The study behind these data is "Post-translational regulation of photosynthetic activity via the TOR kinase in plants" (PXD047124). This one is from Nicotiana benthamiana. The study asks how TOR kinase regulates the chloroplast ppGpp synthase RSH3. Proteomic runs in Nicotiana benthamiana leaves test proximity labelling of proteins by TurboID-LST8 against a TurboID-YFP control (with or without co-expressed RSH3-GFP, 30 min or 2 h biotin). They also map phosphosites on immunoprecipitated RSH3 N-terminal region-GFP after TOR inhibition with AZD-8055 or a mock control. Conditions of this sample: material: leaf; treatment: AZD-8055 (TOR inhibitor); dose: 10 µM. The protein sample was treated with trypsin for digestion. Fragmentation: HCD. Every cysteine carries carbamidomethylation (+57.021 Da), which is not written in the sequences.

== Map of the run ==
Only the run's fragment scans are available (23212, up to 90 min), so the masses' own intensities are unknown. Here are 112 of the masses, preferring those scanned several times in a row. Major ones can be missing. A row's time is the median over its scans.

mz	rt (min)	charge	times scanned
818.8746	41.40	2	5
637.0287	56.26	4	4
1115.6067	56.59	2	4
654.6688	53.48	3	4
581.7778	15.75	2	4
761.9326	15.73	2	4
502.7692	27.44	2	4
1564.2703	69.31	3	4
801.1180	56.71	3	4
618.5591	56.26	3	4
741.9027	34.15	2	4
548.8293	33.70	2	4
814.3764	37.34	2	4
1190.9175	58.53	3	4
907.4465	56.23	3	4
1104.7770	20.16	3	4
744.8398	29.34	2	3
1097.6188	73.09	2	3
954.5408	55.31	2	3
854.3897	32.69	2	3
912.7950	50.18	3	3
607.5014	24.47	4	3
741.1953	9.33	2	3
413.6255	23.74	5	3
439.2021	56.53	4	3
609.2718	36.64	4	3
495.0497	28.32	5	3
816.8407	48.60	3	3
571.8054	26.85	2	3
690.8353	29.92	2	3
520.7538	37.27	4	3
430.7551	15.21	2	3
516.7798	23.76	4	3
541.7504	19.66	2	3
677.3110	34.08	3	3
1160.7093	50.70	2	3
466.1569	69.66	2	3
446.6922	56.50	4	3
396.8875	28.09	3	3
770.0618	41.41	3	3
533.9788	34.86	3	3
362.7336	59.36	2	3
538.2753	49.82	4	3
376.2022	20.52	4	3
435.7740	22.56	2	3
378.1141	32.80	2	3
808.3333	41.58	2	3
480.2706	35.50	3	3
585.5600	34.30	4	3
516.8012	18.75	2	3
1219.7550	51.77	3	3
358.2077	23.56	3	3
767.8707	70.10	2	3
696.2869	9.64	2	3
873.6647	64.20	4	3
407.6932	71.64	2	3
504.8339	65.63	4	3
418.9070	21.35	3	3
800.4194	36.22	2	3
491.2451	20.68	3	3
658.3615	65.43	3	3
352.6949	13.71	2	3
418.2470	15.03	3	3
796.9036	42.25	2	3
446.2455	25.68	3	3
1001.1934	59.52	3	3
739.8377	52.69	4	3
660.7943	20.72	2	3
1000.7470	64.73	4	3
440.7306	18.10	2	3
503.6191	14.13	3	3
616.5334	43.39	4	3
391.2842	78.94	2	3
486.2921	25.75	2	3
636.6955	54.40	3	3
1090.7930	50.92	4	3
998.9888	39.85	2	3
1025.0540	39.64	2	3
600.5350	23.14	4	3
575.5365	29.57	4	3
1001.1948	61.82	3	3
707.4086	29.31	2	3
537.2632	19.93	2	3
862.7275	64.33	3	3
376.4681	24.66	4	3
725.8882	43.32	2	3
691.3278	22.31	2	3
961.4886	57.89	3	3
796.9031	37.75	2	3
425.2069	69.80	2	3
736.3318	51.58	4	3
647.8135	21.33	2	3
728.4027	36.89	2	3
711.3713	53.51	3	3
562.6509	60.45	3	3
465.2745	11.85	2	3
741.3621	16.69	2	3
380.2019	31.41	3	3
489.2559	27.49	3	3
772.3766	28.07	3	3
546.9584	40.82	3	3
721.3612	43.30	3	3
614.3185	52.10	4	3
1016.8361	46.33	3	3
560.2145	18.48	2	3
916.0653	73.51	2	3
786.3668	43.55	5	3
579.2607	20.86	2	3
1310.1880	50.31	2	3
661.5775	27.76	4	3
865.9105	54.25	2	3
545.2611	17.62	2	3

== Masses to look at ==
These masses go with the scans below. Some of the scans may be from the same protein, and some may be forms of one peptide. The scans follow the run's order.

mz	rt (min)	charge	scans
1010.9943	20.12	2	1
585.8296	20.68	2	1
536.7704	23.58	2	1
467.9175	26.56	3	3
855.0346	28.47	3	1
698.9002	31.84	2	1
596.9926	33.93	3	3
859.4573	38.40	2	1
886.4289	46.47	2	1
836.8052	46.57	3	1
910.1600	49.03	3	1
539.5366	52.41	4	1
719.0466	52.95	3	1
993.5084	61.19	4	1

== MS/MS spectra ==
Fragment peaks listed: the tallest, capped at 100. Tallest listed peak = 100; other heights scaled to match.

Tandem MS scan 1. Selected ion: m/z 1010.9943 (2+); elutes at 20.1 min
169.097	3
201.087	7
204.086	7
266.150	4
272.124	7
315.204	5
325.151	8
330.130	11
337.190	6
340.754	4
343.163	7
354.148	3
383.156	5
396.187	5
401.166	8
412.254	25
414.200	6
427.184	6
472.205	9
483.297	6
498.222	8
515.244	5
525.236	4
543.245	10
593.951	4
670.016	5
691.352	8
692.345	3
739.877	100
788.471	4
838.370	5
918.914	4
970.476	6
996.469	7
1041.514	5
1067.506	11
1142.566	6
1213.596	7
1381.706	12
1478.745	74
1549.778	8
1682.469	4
Candidates:
  AAEEAAPPAATATAEGEAPPAK (secure, 99%)
Protein: Photosystem I reaction center subunit IV B, chloroplastic (PSAEB, Q41229, Nicotiana sylvestris)
Matched peaks:
y3+ 315.204
y4+ 412.254
y5+ 483.297
y10+ 970.476
y11+ 1041.514
y12+ 1142.566
y13+ 1213.596
y15+ 1381.706
y15++ 691.352
y16+ 1478.745
y16++ 739.877
y17+ 1549.778
b3+ 272.124
b4+ 401.166
b5+ 472.205
b6+ 543.245
b4-H2O+ 383.156
b6-H2O+ 525.236
a6+ 515.244
int. AP 169.097
int. AE 201.087
int. APP 266.150
int. AEE 330.130

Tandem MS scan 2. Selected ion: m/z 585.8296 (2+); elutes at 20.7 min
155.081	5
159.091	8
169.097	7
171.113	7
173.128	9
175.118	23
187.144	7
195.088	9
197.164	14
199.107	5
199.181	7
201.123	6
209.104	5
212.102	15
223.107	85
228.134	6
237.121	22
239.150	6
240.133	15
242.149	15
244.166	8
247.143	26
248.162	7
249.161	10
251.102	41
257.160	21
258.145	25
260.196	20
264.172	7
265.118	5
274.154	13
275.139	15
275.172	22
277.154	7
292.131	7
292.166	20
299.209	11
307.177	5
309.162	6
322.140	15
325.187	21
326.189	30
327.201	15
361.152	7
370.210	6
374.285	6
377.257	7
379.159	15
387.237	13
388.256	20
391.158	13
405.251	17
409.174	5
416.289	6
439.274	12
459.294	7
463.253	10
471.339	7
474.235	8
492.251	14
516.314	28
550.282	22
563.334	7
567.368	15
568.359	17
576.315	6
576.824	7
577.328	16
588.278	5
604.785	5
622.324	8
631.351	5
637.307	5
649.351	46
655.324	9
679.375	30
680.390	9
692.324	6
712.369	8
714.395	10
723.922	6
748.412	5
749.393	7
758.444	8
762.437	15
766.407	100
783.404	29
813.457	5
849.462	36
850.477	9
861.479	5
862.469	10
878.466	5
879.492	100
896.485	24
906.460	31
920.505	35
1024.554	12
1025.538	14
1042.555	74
Candidates:
  KYISYGALQK (secure, 99%)
Protein: Rapid alkalinization factor (RALF, Q945T0, Nicotiana tabacum)
Matched peaks:
y2+ 275.172
y3+ 388.256
y4+ 459.294
y5+ 516.314
y6+ 679.375
y7+ 766.407
y8+ 879.492
y9+ 1042.555
b2+ 292.166
b3+ 405.251
b6+ 712.369
b7+ 783.404
b8+ 896.485
b9+ 1024.554
y2-H2O+ 257.160
y2-NH3+ 258.145
y7-H2O+ 748.412
y7-NH3+ 749.393
y8-H2O+ 861.479
y8-NH3+ 862.469
y9-NH3+ 1025.538
b2-H2O+ 274.154
b2-NH3+ 275.139
b3-H2O+ 387.237
b8-H2O+ 878.466
a2+ 264.172
a3+ 377.257
parent-H2O++ 576.824
int. GAL 242.149
int. YGA 292.131
int. GALQ 370.210
int. SYGA 379.159
Likely also present: SYASIVSSQTK/2 at m/z 585.80, with y2+ 248.162, b2+ 251.102, b3+ 322.140, b4+ 409.174, y4+ 463.253, y5+ 550.282, y6+ 649.351, y7+ 762.437, y8+ 849.462, y9+ 920.505

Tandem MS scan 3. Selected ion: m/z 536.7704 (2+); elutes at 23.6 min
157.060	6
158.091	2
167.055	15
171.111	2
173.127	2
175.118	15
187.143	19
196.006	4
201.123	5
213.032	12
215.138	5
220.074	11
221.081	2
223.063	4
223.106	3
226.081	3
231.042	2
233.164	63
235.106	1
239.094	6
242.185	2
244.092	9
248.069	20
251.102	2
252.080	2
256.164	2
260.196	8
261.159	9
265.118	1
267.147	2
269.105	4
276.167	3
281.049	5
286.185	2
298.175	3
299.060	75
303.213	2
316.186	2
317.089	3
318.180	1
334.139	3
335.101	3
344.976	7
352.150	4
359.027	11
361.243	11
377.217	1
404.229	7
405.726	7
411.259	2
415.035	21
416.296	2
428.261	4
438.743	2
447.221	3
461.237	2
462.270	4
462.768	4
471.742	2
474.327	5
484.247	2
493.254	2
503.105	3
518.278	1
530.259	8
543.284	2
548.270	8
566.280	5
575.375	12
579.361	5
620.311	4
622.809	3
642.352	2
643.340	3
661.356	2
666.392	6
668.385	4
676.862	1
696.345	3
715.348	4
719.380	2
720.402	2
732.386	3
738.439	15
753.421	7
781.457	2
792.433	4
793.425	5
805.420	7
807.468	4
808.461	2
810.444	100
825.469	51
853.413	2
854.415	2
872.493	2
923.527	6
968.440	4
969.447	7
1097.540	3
Candidates:
  SCSYTLTIK (secure, 99%)
Protein: Uncharacterized protein LOC104239032 (LOC104239032, A0A1U7XQH3, Nicotiana sylvestris)
Matched peaks:
y2+ 260.196
y3+ 361.243
y4+ 474.327
y5+ 575.375
y6+ 738.439
y7+ 825.469
y8++ 493.254
b2+ 248.069
b3+ 335.101
y2-H2O+ 242.185
y7-H2O++ 404.229
y8-H2O++ 484.247
b3-H2O+ 317.089
a2+ 220.074
int. TLT-H2O 298.175
int. TLT 316.186
int. SYT-H2O 334.139
int. SYT 352.150

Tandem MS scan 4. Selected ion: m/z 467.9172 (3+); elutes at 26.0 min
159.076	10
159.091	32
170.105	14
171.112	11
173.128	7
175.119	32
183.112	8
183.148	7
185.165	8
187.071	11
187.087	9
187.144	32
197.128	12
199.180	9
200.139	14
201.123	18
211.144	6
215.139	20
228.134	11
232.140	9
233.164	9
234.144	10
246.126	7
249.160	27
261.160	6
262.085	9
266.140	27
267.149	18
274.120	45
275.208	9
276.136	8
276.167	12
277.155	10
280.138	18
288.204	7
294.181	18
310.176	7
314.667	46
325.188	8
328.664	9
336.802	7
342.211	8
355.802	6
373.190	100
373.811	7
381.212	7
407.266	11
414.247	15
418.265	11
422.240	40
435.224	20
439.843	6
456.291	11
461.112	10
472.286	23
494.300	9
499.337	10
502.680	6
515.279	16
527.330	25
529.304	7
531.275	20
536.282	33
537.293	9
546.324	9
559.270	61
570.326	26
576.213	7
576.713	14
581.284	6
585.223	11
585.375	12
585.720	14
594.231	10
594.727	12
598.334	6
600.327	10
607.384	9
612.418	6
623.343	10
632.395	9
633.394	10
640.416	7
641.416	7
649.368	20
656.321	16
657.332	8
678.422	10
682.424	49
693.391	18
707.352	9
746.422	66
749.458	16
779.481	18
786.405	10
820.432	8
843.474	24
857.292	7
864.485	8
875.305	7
Candidates:
  DIQEIGPINM[Oxidation]KK (outside chance, 30%)
  none of these (favoured, 70%)
Protein: Endoribonuclease Dicer homolog 3a (LOC107829523, A0A1S4DGS6, Nicotiana tabacum), if the peptide is right
Matched peaks:
y2+ 275.208
y3+ 422.240
y4+ 536.282
y5+ 649.368
y5++ 325.188
y6+ 746.422
b6+ 656.321
y4-CH4SO+ 472.286
y6-CH4SO+ 682.424
y7-NH3+ 786.405
b5-H2O+ 581.284
a2+ 201.123

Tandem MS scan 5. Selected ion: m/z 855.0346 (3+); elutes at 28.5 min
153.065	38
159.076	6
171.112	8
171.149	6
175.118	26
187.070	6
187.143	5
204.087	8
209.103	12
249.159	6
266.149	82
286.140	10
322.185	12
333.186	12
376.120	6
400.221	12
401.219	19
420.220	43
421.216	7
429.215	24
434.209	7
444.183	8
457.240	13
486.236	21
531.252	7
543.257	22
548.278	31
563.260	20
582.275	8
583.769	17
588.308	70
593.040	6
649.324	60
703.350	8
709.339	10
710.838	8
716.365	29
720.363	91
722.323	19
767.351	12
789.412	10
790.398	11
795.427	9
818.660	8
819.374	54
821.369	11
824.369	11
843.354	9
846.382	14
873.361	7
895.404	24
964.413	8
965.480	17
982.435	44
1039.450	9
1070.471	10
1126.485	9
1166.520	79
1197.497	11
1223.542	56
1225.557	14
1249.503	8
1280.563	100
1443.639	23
Candidates: unassigned

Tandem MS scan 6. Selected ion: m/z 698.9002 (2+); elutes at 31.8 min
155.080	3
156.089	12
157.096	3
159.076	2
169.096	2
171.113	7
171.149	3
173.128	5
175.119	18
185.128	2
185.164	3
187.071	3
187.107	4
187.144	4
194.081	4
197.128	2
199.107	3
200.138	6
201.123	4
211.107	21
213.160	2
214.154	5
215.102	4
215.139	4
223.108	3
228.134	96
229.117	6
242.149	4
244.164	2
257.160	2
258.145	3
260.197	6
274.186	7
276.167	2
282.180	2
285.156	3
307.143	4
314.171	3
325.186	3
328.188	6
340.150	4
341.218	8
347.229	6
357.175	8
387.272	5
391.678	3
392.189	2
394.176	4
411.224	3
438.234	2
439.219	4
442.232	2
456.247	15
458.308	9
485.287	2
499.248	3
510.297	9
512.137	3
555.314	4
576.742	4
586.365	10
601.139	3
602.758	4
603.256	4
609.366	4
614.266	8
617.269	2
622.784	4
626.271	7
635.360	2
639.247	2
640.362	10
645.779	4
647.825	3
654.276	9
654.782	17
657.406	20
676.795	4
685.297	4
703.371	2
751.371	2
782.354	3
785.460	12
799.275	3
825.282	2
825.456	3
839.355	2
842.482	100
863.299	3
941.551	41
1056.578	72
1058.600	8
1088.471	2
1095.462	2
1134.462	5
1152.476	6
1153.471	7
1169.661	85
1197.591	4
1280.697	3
Candidates:
  VQIDVGQAQALVR (favoured, 75%)
  none of these (outside chance, 25%)
Matched peaks:
y1+ 175.119
y2+ 274.186
y3+ 387.272
y4+ 458.308
y5+ 586.365
y6+ 657.406
y7+ 785.460
y8+ 842.482
y9+ 941.551
y10+ 1056.578
y11+ 1169.661
b2+ 228.134
b3+ 341.218
b4+ 456.247
b5+ 555.314
y2-NH3+ 257.160
y8-NH3+ 825.456
y12-NH3+ 1280.697
y12-H2O++ 640.362
b2-NH3+ 211.107
b4-H2O+ 438.234
b4-NH3+ 439.219
a2+ 200.138
int. VG 157.096
int. AL 185.128
int. LV-CO 185.164
int. DV-CO 187.107
int. ID-CO 201.123
int. LV 213.160
int. QI-CO 214.154
int. DV 215.102
int. ID 229.117
int. QI 242.149
int. VGQ 285.156
int. IDV 328.188
int. QID 357.175

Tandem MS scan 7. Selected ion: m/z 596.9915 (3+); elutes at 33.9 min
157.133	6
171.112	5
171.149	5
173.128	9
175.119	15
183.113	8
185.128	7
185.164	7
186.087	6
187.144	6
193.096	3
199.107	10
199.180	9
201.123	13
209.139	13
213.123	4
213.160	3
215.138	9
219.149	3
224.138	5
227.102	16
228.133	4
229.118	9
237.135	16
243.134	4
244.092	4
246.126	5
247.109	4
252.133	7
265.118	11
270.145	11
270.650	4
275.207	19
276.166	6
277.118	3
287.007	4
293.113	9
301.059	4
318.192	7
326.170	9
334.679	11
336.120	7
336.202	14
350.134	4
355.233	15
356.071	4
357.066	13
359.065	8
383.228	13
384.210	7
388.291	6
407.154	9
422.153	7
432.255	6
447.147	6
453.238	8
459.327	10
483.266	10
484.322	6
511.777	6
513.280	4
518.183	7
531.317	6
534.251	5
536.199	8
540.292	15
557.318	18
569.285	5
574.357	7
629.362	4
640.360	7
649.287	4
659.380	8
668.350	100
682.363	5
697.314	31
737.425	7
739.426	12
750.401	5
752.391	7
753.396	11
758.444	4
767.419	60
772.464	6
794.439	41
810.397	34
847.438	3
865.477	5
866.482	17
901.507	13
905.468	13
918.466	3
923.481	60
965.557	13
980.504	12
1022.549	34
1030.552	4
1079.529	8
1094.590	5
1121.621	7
Candidates:
  HVVFGQVVEGYDAIKK (favoured, 75%)
  none of these (outside chance, 25%)
Matched peaks:
y2+ 275.207
y3+ 388.291
y4+ 459.327
y5+ 574.357
y7+ 794.439
y8+ 923.481
y9+ 1022.549
y9++ 511.777
y10+ 1121.621
b2+ 237.135
b3+ 336.202
b4+ 483.266
b5+ 540.292
b5++ 270.650
b6+ 668.350
b6++ 334.679
b7+ 767.419
b7++ 384.210
b8+ 866.482
y8-H2O+ 905.468
y8-H2O++ 453.238
b3-H2O+ 318.192
a2+ 209.139
a6+ 640.360
a7+ 739.426
int. AI-CO 157.133
int. AI 185.128
int. GQ 186.087
int. VE-CO 201.123
int. QV 228.133
int. VE 229.118
int. GYD 336.120
int. EGY 350.134
int. GYDA 407.154

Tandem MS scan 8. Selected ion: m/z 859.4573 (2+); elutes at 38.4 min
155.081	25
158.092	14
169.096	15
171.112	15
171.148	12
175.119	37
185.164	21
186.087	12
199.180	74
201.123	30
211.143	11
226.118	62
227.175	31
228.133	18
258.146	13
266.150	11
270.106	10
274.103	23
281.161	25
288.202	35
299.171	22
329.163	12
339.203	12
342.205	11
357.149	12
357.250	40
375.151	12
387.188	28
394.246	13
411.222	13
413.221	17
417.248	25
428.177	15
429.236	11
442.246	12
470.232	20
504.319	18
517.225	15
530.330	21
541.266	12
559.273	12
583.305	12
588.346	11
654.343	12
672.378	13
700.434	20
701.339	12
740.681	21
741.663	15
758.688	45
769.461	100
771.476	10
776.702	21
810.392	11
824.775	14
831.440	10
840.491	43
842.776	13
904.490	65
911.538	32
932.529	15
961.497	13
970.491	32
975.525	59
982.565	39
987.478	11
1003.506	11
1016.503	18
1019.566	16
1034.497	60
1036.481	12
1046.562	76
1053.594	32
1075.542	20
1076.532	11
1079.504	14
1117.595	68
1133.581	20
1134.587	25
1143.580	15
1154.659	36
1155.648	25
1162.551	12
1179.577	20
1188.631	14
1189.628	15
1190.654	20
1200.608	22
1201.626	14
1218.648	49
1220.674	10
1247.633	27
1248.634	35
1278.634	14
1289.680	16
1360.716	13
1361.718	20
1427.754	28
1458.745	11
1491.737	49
Candidates:
  LISDATAAAGM[Oxidation]GLIELR (secure, 99%)
Protein: Prohibitin (LOC104246654, A0A1U7Y9L8, Nicotiana sylvestris)
Matched peaks:
y1+ 175.119
y2+ 288.202
y3+ 417.248
y4+ 530.330
y6+ 700.434
y8+ 904.490
y9+ 975.525
y10+ 1046.562
y11+ 1117.595
y12+ 1218.648
y13+ 1289.680
y15+ 1491.737
b2+ 227.175
b4+ 429.236
y1-NH3+ 158.092
y8-CH4SO+ 840.491
y10-CH4SO+ 982.565
y12-NH3+ 1201.626
y15-CH4SO+ 1427.754
b4-H2O+ 411.222
b6-H2O+ 583.305
b7-H2O+ 654.343
a2+ 199.180
int. SDA 274.103
int. SDAT 375.151
int. ISDA 387.188

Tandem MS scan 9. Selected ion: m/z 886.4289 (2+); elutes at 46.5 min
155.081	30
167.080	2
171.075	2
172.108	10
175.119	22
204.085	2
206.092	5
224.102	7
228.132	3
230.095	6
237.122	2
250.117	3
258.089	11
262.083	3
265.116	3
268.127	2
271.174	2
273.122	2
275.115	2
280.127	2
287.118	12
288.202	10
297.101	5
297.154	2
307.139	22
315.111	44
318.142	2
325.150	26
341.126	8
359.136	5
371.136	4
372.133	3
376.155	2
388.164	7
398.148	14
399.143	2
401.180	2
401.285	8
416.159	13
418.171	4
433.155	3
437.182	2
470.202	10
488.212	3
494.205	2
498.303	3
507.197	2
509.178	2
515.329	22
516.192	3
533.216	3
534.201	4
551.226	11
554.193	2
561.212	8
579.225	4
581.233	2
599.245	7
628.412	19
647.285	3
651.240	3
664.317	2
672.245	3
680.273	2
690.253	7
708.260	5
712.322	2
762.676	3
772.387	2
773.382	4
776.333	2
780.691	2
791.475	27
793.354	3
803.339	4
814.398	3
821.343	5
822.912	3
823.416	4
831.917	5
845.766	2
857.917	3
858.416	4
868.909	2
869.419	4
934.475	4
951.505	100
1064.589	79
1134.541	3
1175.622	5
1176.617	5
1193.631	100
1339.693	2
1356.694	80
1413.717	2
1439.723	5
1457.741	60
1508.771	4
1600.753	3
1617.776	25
Candidates:
  GPCTYEICYLNLLR (secure, 99%)
Protein: Uncharacterized protein LOC104239032 (LOC104239032, A0A1U7XQH3, Nicotiana sylvestris)
Matched peaks:
y1+ 175.119
y2+ 288.202
y3+ 401.285
y4+ 515.329
y5+ 628.412
y6+ 791.475
y7+ 951.505
y8+ 1064.589
y9+ 1193.631
y10+ 1356.694
y11+ 1457.741
y12+ 1617.776
y13++ 857.917
b2+ 155.081
b3+ 315.111
b4+ 416.159
b5+ 579.225
b6+ 708.260
b7+ 821.343
y2-NH3+ 271.174
y4-NH3+ 498.303
y7-NH3+ 934.475
y9-H2O+ 1175.622
y11-H2O+ 1439.723
y12-NH3+ 1600.753
b3-H2O+ 297.101
b4-H2O+ 398.148
b5-H2O+ 561.212
b6-H2O+ 690.253
b7-H2O+ 803.339
a3+ 287.118
a4+ 388.164
a5+ 551.226
a6+ 680.273
a7+ 793.354
int. LN 228.132
int. PC-CO 230.095
int. TY-CO 237.122
int. PC 258.089
int. CT 262.083
int. TY 265.116
int. PCT-H2O 341.126
int. PCT 359.136
int. ICY 437.182
int. CTYE 554.193
int. PCTYE 651.240
y13++ 13C 858.416
y9-H2O+ 13C 1176.617

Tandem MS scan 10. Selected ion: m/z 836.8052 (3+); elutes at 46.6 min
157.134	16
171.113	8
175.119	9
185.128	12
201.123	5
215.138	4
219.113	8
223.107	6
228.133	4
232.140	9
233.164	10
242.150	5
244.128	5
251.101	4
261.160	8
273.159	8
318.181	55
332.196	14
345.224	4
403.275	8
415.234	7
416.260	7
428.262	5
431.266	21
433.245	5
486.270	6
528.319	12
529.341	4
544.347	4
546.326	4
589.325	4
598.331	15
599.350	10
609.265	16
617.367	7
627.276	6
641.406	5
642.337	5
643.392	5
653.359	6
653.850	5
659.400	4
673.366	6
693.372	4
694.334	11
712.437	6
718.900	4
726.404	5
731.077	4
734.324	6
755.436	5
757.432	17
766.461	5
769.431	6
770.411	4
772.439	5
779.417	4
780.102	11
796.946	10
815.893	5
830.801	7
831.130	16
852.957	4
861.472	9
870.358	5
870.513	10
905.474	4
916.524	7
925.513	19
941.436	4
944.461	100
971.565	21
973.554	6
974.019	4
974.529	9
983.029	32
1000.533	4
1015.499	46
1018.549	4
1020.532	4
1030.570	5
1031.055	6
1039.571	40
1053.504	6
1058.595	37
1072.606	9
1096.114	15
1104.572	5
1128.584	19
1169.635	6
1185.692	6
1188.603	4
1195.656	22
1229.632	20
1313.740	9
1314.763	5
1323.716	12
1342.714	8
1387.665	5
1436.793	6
Candidates:
  GLFIIDKEGVIQHSTINNLAIGR (secure, 99%)
Protein: thioredoxin-dependent peroxiredoxin (R9W4N2, Nicotiana benthamiana)
Matched peaks:
y1+ 175.119
y2+ 232.140
y3+ 345.224
y4+ 416.260
y5+ 529.341
y6+ 643.392
y7+ 757.432
y8+ 870.513
y9+ 971.565
y10+ 1058.595
y11+ 1195.656
y11++ 598.331
y12+ 1323.716
y13+ 1436.793
y13++ 718.900
y15++ 796.946
y16++ 861.472
y17++ 925.513
y18++ 983.029
y19++ 1039.571
y20++ 1096.114
y20+++ 731.077
y21++ 1169.635
y21+++ 780.102
b2+ 171.113
b3+ 318.181
b4+ 431.266
b5+ 544.347
b8+ 916.524
b10+ 1072.606
b11+ 1185.692
b12+ 1313.740
b14++ 769.431
y11-H2O++ 589.325
y12-H2O++ 653.359
y12-NH3++ 653.850
y16-NH3++ 852.957
y18-H2O++ 974.019
y18-NH3++ 974.529
y19-H2O++ 1030.570
y19-NH3++ 1031.055
parent-H2O+++ 830.801
parent-NH3+++ 831.130
int. LA-CO 157.134
int. LA 185.128
int. TI 215.138
int. IN 228.133
int. LF-CO 233.164
int. IQ 242.150
int. DK 244.128
int. LF 261.160

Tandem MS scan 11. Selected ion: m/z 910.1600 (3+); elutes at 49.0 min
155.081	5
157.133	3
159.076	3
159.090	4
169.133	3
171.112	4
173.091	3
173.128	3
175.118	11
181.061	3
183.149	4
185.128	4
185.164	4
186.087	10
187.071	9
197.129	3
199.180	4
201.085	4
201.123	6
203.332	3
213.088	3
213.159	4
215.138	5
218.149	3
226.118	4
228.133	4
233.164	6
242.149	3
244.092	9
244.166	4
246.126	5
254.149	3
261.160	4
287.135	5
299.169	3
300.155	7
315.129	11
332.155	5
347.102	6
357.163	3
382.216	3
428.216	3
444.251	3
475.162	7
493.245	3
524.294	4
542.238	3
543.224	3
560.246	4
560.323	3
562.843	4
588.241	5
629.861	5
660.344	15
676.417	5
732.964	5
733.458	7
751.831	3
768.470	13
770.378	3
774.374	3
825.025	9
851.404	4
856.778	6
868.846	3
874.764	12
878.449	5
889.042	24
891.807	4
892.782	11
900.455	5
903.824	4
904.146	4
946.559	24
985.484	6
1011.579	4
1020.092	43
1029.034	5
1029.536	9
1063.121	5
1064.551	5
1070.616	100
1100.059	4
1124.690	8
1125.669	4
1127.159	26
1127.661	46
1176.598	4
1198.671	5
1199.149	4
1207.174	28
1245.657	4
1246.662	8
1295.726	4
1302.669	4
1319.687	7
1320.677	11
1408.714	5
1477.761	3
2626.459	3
Candidates:
  AGGECLTFDQLALRAPLGQNTLLLR isolated at M+1 (uncertain, 50%)
  AGGECLTFDQLALRAPLGQNTILLR isolated at M+1 (uncertain, 50%)
I/L variants: identical fragment masses.
Protein: Uncharacterized protein LOC107759207 (LOC107759207, A0AC58RLY2, Nicotiana tabacum)
Matched peaks, assuming the first:
y1+ 175.118
y10+ 1124.690
y10++ 562.843
y12++ 676.417
y13++ 732.964
y14++ 768.470
y15++ 825.025
y16++ 889.042
y17++ 946.559
y18++ 1020.092
y19++ 1070.616
y20++ 1127.159
y21++ 1207.174
b3+ 186.087
b4+ 315.129
b5+ 475.162
b6+ 588.241
y18-NH3++ 1011.579
y21-NH3++ 1198.671
a4+ 287.135
parent-H2O+++ 903.824
parent-NH3+++ 904.146
int. LA-CO 157.133
int. GE-CO 159.076
int. LG 171.112
int. LA 185.128
int. GE 187.071
int. LT-H2O 197.129
int. LT 215.138
int. QL 242.149
int. DQ 244.092
int. LGQ 299.169
int. GEC 347.102
int. DQLA 428.216
y20++ 13C 1127.661

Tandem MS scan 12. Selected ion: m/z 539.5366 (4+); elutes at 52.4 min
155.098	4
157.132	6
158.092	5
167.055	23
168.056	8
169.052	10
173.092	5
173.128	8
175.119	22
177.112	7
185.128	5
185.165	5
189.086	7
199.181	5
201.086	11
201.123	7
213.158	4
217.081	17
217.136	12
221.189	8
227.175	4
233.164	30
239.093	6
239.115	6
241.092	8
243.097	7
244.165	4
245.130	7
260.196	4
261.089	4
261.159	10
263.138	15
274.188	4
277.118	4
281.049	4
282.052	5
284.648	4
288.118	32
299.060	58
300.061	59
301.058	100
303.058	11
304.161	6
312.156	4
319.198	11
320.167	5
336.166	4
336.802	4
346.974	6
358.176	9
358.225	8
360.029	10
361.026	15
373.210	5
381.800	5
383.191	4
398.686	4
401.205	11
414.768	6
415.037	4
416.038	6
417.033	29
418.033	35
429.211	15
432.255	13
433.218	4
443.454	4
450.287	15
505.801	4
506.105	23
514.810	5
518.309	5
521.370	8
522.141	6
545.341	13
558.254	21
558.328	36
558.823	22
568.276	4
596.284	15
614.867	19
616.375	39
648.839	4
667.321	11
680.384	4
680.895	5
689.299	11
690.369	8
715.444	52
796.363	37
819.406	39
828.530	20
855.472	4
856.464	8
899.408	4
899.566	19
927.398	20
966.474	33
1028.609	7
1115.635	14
Candidates: unidentified

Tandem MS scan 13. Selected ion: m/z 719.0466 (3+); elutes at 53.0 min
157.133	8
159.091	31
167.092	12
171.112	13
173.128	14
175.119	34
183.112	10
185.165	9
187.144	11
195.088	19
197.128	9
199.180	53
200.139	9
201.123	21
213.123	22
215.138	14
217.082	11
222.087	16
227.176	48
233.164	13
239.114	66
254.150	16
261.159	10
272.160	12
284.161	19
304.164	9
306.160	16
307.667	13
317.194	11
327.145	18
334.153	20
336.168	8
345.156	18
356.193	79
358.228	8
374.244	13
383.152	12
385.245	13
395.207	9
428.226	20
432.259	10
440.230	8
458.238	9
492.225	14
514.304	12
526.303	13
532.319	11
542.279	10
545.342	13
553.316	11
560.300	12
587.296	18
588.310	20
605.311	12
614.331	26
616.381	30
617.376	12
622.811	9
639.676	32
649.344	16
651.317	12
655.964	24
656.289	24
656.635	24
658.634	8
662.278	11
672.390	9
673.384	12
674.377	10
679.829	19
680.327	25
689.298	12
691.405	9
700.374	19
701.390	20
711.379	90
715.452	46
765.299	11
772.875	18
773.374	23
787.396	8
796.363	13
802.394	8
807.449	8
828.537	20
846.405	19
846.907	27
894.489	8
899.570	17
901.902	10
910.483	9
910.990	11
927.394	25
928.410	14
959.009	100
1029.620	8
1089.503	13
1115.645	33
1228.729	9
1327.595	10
Candidates: unknown

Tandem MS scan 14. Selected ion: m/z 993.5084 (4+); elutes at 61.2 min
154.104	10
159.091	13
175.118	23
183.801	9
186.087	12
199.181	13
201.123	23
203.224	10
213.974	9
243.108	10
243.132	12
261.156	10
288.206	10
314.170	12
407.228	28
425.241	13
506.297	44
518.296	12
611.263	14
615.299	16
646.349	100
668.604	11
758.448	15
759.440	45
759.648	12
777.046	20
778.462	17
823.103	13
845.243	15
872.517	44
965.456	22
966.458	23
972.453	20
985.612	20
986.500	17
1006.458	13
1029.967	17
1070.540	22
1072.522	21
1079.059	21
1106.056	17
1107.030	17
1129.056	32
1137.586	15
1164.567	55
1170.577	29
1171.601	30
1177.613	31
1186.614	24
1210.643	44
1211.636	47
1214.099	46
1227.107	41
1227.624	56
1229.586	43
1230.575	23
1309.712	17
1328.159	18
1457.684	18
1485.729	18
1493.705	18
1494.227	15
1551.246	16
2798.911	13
Candidates:
  VVDSMTDNLRPTRAEATDVANAVLDGSDAILLGAETLR isolated at M+1 (probable, 90%)
Protein: Pyruvate kinase (LOC104235091, A0A1U7X4P6, Nicotiana sylvestris)
Matched peaks:
y1+ 175.118
y2+ 288.206
y4+ 518.296
y6+ 646.349
y7+ 759.440
y8+ 872.517
y9+ 985.612
b3+ 314.170
b13+ 1485.729
b21++ 1129.056
b22++ 1164.567
b23++ 1214.099
b25++ 1328.159
b28++ 1457.684

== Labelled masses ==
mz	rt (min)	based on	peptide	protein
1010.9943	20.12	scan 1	AAEEAAPPAATATAEGEAPPAK	PSAEB
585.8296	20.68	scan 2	KYISYGALQK	RALF
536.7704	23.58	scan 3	SCSYTLTIK	Uncharacterized protein LOC104239032 (A0A1U7XQH3)
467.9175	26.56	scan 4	DIQEIGPINM[Oxidation]KK (only a guess)	Endoribonuclease Dicer homolog 3a (A0A1S4DGS6), if the peptide is right
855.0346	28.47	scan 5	unknown	-
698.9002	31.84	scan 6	VQIDVGQAQALVR (uncertain)	-
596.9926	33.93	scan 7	HVVFGQVVEGYDAIKK (uncertain)	-
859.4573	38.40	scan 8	LISDATAAAGM[Oxidation]GLIELR	Prohibitin (A0A1U7Y9L8)
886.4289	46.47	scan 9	GPCTYEICYLNLLR	Uncharacterized protein LOC104239032 (A0A1U7XQH3)
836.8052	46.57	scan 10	GLFIIDKEGVIQHSTINNLAIGR	thioredoxin-dependent peroxiredoxin (R9W4N2)
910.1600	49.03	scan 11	AGGECLTFDQLALRAPLGQNTLLLR isolated at M+1 (I or L uncertain)	Uncharacterized protein LOC107759207 (A0AC58RLY2)
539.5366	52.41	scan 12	unknown	-
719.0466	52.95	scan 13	unknown	-
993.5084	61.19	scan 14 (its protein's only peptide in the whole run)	VVDSMTDNLRPTRAEATDVANAVLDGSDAILLGAETLR isolated at M+1	Pyruvate kinase (A0A1U7X4P6) (rests on one peptide)

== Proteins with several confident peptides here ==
- Scans 3 and 9: 2 peptides of Uncharacterized protein LOC104239032 (LOC104239032, A0A1U7XQH3, Nicotiana sylvestris). These scans cover residues 55-63 and 113-126 of its 174 residues.